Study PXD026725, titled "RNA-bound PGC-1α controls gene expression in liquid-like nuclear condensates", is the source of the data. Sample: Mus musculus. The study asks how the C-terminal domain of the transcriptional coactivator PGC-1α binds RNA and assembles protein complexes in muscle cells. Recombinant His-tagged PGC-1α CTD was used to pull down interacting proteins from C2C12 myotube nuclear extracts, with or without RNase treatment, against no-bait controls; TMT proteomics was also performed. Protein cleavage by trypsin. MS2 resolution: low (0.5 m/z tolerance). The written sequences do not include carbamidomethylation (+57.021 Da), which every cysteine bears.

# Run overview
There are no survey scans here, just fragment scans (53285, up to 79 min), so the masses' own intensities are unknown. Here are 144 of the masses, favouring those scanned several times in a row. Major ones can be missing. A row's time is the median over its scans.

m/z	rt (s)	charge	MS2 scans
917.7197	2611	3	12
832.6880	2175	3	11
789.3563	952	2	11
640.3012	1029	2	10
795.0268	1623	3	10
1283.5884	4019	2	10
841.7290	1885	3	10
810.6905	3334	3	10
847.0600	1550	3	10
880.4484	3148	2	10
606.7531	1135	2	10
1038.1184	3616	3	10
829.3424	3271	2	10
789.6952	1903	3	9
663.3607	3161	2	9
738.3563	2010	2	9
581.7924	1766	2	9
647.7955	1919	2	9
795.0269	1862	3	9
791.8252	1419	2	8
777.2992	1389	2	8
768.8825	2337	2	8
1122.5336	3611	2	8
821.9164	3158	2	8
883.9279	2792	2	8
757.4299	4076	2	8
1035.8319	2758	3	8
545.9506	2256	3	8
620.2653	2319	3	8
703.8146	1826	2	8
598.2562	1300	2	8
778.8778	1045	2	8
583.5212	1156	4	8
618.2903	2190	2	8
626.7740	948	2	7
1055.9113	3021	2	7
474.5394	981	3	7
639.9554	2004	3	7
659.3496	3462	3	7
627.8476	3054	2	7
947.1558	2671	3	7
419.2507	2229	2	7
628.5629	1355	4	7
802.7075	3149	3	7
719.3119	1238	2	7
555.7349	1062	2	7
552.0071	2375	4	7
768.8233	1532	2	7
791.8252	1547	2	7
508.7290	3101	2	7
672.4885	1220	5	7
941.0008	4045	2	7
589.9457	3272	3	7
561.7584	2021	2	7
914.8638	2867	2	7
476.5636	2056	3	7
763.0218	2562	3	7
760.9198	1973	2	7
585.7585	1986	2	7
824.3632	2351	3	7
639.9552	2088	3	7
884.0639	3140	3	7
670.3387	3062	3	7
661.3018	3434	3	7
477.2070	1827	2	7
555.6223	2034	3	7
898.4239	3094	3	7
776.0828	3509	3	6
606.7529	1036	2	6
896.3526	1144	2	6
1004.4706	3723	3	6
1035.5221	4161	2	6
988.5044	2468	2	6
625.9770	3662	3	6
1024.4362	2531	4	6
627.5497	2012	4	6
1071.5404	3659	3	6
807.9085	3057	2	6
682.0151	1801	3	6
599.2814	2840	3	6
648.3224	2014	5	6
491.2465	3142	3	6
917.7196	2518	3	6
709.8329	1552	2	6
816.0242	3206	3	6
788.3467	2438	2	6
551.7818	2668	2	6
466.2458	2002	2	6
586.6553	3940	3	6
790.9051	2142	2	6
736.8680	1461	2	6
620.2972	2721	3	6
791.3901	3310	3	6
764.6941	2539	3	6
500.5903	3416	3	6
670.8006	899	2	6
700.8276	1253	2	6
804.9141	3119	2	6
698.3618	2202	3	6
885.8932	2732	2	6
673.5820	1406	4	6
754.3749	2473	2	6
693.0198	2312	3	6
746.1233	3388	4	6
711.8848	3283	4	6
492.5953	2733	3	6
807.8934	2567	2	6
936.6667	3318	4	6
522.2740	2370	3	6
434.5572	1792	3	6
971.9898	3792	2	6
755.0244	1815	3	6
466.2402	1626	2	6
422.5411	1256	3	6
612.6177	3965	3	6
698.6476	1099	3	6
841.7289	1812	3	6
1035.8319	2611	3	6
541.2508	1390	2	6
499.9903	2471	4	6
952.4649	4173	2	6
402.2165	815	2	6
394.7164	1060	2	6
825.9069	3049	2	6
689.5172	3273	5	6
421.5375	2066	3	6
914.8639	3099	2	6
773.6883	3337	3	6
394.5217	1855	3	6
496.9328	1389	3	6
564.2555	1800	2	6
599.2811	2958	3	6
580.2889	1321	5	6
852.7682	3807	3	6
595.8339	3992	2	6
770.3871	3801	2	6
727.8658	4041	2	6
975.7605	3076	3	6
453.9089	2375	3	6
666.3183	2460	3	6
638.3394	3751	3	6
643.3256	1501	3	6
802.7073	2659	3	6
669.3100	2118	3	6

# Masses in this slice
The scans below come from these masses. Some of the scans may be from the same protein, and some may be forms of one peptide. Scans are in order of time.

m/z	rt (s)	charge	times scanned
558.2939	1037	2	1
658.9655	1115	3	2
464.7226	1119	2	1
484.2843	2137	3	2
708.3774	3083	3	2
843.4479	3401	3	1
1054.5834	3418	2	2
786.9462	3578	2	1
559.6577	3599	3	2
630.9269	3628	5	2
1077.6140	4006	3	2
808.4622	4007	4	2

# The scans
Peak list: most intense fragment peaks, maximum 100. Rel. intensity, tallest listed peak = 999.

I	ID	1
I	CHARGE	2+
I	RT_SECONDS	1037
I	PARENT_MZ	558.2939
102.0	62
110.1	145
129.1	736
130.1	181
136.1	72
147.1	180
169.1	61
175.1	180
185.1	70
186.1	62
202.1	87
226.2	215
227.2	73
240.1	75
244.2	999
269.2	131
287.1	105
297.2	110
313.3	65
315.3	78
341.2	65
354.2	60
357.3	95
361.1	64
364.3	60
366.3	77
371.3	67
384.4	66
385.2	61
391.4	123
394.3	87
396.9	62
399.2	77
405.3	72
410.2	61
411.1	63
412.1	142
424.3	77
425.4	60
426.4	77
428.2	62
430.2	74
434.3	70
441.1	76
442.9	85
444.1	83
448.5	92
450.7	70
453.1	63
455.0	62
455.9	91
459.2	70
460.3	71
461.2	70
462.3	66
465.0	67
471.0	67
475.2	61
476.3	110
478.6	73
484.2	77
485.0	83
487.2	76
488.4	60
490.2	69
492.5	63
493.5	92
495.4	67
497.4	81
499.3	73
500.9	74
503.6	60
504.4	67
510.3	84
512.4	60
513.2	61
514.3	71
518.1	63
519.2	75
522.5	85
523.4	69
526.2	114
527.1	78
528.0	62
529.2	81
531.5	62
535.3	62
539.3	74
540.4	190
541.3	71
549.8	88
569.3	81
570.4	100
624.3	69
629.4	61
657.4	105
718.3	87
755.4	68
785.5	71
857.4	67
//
Peptide: KDPDVTERR
Confidence: more likely than not
Close rivals: none close
Assigned peaks:
175.1 → y1
460.3 → y3
244.2 → b2
341.2 → b3
785.5 → b7
226.2 → b2-H2O

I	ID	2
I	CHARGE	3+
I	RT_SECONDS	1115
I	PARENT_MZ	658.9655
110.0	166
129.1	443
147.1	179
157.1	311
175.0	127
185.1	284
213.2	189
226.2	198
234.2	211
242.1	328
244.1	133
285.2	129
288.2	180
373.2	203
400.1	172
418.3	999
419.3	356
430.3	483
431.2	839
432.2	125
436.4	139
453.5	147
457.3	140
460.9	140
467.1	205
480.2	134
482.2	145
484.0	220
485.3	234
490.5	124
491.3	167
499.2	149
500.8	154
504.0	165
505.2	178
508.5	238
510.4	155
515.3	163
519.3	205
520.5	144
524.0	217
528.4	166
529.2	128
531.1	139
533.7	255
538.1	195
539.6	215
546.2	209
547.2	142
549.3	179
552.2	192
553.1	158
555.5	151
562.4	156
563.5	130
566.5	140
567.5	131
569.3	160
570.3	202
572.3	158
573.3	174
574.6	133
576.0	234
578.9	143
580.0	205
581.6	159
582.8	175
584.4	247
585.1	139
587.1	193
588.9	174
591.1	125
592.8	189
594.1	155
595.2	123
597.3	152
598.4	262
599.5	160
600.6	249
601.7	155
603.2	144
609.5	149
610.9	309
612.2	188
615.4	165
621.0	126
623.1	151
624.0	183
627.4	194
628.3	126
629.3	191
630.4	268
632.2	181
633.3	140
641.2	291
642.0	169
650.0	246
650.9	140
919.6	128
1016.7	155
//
Peptide: SPGANSNSASSPKCPDPSSK
Confidence: almost certain
Close rivals: none close
Assigned peaks:
147.1 → y1
234.2 → y2
418.3 → y4
630.4 → y6
185.1 → b2
242.1 → b3
129.1 → y1-H2O
515.3 → y5-H2O
157.1 → a2
419.3 → y4+i

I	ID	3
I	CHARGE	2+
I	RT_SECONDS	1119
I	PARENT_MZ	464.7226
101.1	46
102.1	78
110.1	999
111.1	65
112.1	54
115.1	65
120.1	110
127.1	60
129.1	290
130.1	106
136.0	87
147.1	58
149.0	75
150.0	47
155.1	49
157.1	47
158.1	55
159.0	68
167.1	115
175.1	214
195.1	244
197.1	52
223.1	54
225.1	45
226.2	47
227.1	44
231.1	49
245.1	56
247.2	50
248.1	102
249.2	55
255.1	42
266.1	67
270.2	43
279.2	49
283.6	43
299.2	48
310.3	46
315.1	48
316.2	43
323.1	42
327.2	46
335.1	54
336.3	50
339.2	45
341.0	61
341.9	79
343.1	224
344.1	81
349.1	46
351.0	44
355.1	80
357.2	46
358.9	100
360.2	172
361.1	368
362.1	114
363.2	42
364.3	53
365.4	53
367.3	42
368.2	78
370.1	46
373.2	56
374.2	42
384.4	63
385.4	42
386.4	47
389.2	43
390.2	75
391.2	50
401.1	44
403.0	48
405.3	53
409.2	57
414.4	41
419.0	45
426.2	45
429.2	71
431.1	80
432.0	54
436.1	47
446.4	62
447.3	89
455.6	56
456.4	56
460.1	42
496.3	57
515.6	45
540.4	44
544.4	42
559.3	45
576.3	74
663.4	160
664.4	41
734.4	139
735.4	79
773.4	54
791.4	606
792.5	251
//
Peptide: HGASWGASR
Confidence: almost certain
Close rivals: none close
Assigned peaks:
175.1 → y1
390.2 → y4
576.3 → y5
663.4 → y6
734.4 → y7
791.4 → y8
195.1 → b2
266.1 → b3
158.1 → y1-NH3
245.1 → y2-NH3
373.2 → y4-NH3
559.3 → y5-NH3
358.9 → y7-H2O²⁺
773.4 → y8-H2O
248.1 → b3-H2O
335.1 → b4-H2O
167.1 → a2
159.0 → imm(W)
664.4 → y6+i
735.4 → y7+i
792.5 → y8+i

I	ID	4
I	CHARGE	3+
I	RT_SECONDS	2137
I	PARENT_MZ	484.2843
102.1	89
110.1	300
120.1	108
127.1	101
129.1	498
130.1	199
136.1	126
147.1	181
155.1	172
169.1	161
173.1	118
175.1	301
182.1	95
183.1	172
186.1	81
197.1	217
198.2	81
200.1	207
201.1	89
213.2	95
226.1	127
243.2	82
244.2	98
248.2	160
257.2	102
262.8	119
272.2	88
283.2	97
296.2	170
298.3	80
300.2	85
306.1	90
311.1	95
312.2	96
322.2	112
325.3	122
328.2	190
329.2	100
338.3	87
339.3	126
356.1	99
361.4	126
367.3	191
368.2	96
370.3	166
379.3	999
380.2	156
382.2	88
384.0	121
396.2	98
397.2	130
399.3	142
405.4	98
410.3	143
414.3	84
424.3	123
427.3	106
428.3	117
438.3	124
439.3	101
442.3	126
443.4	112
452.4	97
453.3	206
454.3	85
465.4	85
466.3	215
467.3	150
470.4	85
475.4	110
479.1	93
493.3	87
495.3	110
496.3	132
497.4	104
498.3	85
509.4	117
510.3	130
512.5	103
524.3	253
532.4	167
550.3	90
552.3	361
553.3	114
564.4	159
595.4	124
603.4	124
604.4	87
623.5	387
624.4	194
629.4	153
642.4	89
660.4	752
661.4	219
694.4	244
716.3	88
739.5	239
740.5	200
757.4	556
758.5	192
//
Peptide: AGKPVVAAPGAGNLTK
Confidence: almost certain
Close rivals: none close
Assigned peaks:
147.1 → y1
248.2 → y2
475.4 → y4
532.4 → y5
603.4 → y6
660.4 → y7
757.4 → y8
379.3 → y8²⁺
257.2 → b3
453.3 → b5
552.3 → b6
623.5 → b7
694.4 → b8
396.2 → b9²⁺
642.4 → y7-H2O
129.1 → b2 or y1-H2O
454.3 → b5+i
553.3 → b6+i
624.4 → b7+i
661.4 → y7+i
758.5 → y8+i

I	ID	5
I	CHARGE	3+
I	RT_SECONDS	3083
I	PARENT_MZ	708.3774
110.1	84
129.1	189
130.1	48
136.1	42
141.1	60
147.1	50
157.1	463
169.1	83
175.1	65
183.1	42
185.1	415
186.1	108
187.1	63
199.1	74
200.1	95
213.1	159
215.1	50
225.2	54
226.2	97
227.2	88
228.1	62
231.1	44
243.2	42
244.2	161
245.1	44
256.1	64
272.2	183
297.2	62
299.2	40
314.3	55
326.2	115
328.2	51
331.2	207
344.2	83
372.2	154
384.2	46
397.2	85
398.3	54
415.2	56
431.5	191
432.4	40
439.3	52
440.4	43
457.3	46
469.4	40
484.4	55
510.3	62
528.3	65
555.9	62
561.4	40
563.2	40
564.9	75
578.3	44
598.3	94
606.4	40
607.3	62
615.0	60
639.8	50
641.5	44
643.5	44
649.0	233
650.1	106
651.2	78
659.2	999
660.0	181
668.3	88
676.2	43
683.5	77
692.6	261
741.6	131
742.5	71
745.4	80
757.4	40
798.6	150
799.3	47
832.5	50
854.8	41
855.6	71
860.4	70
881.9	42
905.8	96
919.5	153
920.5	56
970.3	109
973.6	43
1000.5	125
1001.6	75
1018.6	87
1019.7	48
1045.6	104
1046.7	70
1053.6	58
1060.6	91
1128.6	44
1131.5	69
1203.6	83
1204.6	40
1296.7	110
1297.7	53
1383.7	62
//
Peptide: AIETLLVSPAKGSDCLHSPK
Confidence: almost certain
Close rivals: none close
Assigned peaks:
147.1 → y1
244.2 → y2
331.2 → y3
1000.5 → y9
1128.6 → y10
1296.7 → y12
649.0 → y12²⁺
1383.7 → y13
692.6 → y13²⁺
798.6 → y15²⁺
905.8 → y17²⁺
970.3 → y18²⁺
185.1 → b2
415.2 → b4
528.3 → b5
641.5 → b6
129.1 → y1-H2O
226.2 → y2-H2O
397.2 → b4-H2O
510.3 → b5-H2O
157.1 → a2
110.1 → imm(H)
1001.6 → y9+i
1297.7 → y12+i

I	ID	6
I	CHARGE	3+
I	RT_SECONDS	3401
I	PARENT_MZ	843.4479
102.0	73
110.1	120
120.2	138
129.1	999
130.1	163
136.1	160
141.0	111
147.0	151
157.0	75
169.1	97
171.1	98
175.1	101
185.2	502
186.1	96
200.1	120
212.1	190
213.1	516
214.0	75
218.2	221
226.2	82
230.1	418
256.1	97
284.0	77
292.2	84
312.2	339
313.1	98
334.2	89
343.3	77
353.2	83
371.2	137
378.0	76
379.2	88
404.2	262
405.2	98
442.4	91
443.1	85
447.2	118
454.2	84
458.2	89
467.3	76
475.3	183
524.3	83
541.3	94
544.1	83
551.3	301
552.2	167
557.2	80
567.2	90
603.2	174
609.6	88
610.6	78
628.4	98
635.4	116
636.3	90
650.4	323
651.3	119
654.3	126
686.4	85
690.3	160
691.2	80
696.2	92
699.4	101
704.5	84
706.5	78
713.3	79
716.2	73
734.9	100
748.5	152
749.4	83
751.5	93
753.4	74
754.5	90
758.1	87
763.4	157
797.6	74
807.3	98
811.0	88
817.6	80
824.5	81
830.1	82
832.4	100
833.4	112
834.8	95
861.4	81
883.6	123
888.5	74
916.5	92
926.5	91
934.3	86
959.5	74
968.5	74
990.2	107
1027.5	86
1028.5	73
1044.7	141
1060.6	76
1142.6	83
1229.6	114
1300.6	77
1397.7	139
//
Peptide: VITKPDVYKSPASDTYIVFGEAK
Confidence: almost certain
Close rivals: none close
Assigned peaks:
147.0 → y1
218.2 → y2
404.2 → y4
551.3 → y5
650.4 → y6
763.4 → y7
926.5 → y8
1027.5 → y9
1142.6 → y10
1229.6 → y11
1300.6 → y12
1397.7 → y13
699.4 → y13²⁺
213.1 → b2
442.4 → b4
753.4 → b7
916.5 → b8
1044.7 → b9
751.5 → b14²⁺
883.6 → b16²⁺
129.1 → y1-H2O
185.2 → a2
120.2 → imm(F)
136.1 → imm(Y)
405.2 → y4+i
651.3 → y6+i

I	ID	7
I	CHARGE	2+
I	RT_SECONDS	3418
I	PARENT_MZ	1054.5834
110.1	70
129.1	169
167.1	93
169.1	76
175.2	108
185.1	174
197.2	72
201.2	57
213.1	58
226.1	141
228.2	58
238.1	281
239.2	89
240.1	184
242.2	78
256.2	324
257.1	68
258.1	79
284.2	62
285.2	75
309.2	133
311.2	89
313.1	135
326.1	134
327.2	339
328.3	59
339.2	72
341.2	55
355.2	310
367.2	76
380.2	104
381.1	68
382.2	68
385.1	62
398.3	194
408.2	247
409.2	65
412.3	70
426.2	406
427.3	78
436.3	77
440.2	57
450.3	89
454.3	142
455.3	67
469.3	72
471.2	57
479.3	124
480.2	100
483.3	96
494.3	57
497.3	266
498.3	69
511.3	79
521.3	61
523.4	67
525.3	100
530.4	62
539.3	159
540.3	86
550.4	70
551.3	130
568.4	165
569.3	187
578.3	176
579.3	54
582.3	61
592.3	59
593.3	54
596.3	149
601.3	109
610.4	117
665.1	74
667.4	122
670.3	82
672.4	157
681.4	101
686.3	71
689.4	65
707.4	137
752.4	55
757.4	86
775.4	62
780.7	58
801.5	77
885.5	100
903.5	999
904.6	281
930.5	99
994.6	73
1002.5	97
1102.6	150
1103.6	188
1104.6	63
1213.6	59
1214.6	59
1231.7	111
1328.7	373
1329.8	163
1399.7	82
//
Peptide: GLPSAVALAPQTVPVEKDTSK
Confidence: almost certain
Close rivals: none close
Assigned peaks:
450.3 → y4
707.4 → y6
903.5 → y8
1002.5 → y9
1103.6 → y10
1231.7 → y11
1328.7 → y12
665.1 → y12²⁺
1399.7 → y13
355.2 → b4
426.2 → b5
525.3 → b6
596.3 → b7
129.1 → y1-H2O
689.4 → y6-H2O
885.5 → y8-H2O
1213.6 → y11-H2O
1214.6 → y11-NH3
408.2 → b5-H2O
240.1 → a3
327.2 → a4
398.3 → a5
497.3 → a6
568.4 → a7
681.4 → a8
752.4 → a9
578.3 → y5 or b7-H2O
409.2 → b5-H2O+i
427.3 → b5+i
904.6 → y8+i
1104.6 → y10+i
1329.8 → y12+i

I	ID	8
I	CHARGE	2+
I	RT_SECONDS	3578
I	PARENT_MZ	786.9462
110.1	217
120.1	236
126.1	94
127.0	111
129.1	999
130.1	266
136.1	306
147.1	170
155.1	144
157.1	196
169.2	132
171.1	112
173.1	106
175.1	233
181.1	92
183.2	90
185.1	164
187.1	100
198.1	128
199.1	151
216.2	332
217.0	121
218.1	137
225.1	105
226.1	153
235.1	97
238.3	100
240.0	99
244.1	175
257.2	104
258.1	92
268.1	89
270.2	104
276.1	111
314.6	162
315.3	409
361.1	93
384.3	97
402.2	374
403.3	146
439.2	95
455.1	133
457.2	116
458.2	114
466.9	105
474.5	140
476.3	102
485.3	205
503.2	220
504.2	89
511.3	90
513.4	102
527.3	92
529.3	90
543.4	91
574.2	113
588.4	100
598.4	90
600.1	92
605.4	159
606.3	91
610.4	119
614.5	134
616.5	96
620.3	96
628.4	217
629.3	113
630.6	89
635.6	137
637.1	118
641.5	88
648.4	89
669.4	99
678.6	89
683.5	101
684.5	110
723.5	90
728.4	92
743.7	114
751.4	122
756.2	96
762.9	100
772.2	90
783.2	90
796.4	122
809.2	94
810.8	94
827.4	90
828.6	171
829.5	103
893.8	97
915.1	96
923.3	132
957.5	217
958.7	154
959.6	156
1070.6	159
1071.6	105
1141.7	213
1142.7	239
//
Peptide: DTSKAIETLLVSPAK
Confidence: almost certain
Close rivals: none close
Assigned peaks:
147.1 → y1
218.1 → y2
315.3 → y3
402.2 → y4
614.5 → y6
828.6 → y8
957.5 → y9
1070.6 → y10
1141.7 → y11
635.6 → y12²⁺
217.0 → b2
503.2 → b5
959.6 → b9
129.1 → y1-H2O
384.3 → y4-H2O
199.1 → b2-H2O
485.3 → b5-H2O
276.1 → a3
504.2 → b5+i
829.5 → y8+i
958.7 → y9+i
1071.6 → y10+i

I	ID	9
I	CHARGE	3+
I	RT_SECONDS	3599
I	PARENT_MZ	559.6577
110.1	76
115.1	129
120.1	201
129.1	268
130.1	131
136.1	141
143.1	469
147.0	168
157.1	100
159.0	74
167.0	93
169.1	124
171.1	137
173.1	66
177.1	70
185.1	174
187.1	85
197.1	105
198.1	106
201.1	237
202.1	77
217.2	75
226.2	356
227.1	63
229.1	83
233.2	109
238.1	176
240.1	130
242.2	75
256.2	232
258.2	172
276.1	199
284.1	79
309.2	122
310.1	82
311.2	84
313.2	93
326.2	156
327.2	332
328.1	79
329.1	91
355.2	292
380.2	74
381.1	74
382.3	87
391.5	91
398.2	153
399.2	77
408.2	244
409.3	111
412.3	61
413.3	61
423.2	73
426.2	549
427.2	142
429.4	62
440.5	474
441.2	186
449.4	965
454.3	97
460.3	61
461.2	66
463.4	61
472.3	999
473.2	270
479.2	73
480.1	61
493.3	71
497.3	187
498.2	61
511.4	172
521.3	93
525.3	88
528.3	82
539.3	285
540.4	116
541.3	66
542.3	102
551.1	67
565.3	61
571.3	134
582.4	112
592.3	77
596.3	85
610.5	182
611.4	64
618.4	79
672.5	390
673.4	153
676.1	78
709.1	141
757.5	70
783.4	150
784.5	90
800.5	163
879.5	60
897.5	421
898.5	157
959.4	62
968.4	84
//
Compared with scan 7, this peptide measures about 431.20 Da lighter. Recurring here: scan 7's b5, b6 and b7. Moved by the same mass: scan 7's y6 to 276.1 (y2 here), y8 to 472.3 (y4 here), y9 to 571.3 (y5 here), y10 to 672.5 (y6 here), y11 to 800.5 (y7 here).
Peptide: GLPSAVALAPQTVPVEK
Confidence: almost certain
Close rivals: none close
Assigned peaks:
147.0 → y1
276.1 → y2
472.3 → y4
571.3 → y5
672.5 → y6
800.5 → y7
897.5 → y8
449.4 → y8²⁺
968.4 → y9
171.1 → b2
426.2 → b5
525.3 → b6
596.3 → b7
129.1 → y1-H2O
258.2 → y2-H2O
454.3 → y4-H2O
440.5 → y8-H2O²⁺
408.2 → b5-H2O
143.1 → a2
240.1 → a3
327.2 → a4
398.2 → a5
497.3 → a6
355.2 → b4 or b8²⁺
427.2 → b5+i
473.2 → y4+i
673.4 → y6+i
898.5 → y8+i

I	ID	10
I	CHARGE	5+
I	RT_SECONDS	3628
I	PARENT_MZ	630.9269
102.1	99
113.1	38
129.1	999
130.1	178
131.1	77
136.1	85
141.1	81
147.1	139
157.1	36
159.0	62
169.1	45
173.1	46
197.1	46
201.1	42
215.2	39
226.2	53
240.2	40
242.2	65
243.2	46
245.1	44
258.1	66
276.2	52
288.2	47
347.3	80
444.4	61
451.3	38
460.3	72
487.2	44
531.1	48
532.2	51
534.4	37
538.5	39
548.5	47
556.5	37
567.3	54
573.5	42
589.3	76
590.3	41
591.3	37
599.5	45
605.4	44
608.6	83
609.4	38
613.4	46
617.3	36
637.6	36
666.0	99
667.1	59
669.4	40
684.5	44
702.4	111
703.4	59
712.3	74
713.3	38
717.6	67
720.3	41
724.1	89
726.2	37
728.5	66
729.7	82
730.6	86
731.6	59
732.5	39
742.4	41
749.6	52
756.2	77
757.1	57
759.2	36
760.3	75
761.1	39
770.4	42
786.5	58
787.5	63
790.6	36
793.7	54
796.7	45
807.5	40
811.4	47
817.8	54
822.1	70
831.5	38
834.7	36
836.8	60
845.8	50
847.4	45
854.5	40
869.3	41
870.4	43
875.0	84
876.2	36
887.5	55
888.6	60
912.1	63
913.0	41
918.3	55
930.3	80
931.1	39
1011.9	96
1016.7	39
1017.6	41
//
Peptide: LAHPQRDSGQKPASESLVDETSDIESLLK
Confidence: more likely than not
Close rivals: none close
Assigned peaks:
147.1 → y1
460.3 → y4
589.3 → y5
702.4 → y6
730.6 → y20³⁺
129.1 → y1-H2O

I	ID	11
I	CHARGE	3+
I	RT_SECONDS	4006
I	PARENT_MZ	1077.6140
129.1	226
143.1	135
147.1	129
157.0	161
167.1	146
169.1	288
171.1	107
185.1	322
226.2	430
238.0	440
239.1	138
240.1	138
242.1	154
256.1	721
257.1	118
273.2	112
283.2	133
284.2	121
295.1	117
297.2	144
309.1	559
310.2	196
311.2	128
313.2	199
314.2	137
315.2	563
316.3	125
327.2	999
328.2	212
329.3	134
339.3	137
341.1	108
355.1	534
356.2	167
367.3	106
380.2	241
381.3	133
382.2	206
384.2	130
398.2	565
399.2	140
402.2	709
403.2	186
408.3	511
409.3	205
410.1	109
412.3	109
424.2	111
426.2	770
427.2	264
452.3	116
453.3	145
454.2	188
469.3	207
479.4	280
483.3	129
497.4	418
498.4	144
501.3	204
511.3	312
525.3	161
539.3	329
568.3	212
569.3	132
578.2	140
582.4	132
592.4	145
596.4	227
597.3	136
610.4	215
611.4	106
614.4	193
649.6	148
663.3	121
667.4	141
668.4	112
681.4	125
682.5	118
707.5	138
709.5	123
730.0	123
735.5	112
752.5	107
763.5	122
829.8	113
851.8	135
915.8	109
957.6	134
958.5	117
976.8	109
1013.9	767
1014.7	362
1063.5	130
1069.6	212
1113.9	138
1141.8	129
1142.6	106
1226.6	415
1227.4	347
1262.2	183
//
Against scan 7, this peptide measures about 1122.67 Da heavier. The peaks in common include that scan's b4, b5 and b6. Moved by the same mass, divided by the ion's charge: scan 7's y12²⁺ to 1226.6 (y23²⁺ here).
Peptide: GLPSAVALAPQTVPVEKDTSKAIETLLVSPAK
Confidence: almost certain
Close rivals: none close
Assigned peaks:
147.1 → y1
315.2 → y3
402.2 → y4
501.3 → y5
614.4 → y6
957.6 → y9
1141.8 → y11
915.8 → y17²⁺
1013.9 → y19²⁺
1113.9 → y21²⁺
1226.6 → y23²⁺
1262.2 → y24²⁺
171.1 → b2
355.1 → b4
426.2 → b5
525.3 → b6
709.5 → b8
129.1 → y1-H2O
297.2 → y3-H2O
483.3 → y5-H2O
408.3 → b5-H2O
143.1 → a2
327.2 → a4
398.2 → a5
681.4 → a8
752.5 → a9
596.4 → b7 or y6-H2O
356.2 → b4+i
403.2 → y4+i
427.2 → b5+i
1142.6 → y11+i

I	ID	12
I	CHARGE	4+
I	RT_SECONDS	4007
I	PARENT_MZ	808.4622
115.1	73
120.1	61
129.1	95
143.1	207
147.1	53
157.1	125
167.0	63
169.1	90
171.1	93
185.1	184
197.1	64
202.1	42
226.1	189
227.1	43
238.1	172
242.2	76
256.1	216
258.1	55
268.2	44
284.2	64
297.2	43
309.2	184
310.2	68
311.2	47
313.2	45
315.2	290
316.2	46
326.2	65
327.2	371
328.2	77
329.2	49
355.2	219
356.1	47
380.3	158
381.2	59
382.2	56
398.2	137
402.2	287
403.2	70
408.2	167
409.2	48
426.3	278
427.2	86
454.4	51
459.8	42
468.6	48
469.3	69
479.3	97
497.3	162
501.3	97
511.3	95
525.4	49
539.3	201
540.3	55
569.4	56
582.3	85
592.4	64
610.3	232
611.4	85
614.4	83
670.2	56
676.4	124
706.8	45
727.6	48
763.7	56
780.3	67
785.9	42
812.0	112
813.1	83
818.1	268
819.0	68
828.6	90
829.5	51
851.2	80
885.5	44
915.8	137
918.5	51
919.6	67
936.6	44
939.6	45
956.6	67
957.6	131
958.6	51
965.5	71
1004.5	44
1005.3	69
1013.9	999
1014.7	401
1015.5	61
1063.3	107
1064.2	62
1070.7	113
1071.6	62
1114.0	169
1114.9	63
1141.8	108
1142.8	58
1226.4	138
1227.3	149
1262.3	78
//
Same neutral mass as scan 11, in a different charge state and at about the same time. Shared peaks include scan 11's y5, y6, y9, y11, y17²⁺, y19²⁺, y21²⁺ and y23²⁺.
Peptide: GLPSAVALAPQTVPVEKDTSKAIETLLVSPAK
Confidence: almost certain
Close rivals: none close
Assigned peaks:
147.1 → y1
315.2 → y3
402.2 → y4
501.3 → y5
614.4 → y6
727.6 → y7
828.6 → y8
957.6 → y9
479.3 → y9²⁺
1070.7 → y10
1141.8 → y11
851.2 → y16²⁺
915.8 → y17²⁺
1013.9 → y19²⁺
676.4 → y19³⁺
1063.3 → y20²⁺
1114.0 → y21²⁺
1226.4 → y23²⁺
818.1 → y23³⁺
171.1 → b2
268.2 → b3
355.2 → b4
426.3 → b5
525.4 → b6
129.1 → y1-H2O
297.2 → y3-H2O
939.6 → y9-H2O
408.2 → b5-H2O
143.1 → a2
327.2 → a4
398.2 → a5
497.3 → a6
356.1 → b4+i
403.2 → y4+i
409.2 → b5-H2O+i
427.2 → b5+i
829.5 → y8+i
958.6 → y9+i
1071.6 → y10+i
1142.8 → y11+i

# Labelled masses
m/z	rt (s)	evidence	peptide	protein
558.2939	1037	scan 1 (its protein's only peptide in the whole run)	KDPDVTERR (uncertain)	Svil, if the peptide is right (rests on one peptide)
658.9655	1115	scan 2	SPGANSNSASSPKCPDPSSK	Naca
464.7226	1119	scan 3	HGASWGASR	Cdc42ep1
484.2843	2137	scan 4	AGKPVVAAPGAGNLTK	Filip1
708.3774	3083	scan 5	AIETLLVSPAKGSDCLHSPK	Naca
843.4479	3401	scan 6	VITKPDVYKSPASDTYIVFGEAK	Naca
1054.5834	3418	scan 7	GLPSAVALAPQTVPVEKDTSK	Naca
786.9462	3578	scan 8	DTSKAIETLLVSPAK	Naca
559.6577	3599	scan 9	GLPSAVALAPQTVPVEK	Naca
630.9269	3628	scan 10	LAHPQRDSGQKPASESLVDETSDIESLLK (uncertain)	-
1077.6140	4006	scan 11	GLPSAVALAPQTVPVEKDTSKAIETLLVSPAK	Naca
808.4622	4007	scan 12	GLPSAVALAPQTVPVEKDTSKAIETLLVSPAK	Naca

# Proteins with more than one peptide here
- Scans 2, 5, 6, 7, 8, 9, 11 and 12: 7 peptides of Nascent polypeptide-associated complex subunit alpha, muscle-specific form (Naca, P70670). These scans cover residues 1807-1826, 1831-1871 and 2077-2099 of its 2187 residues.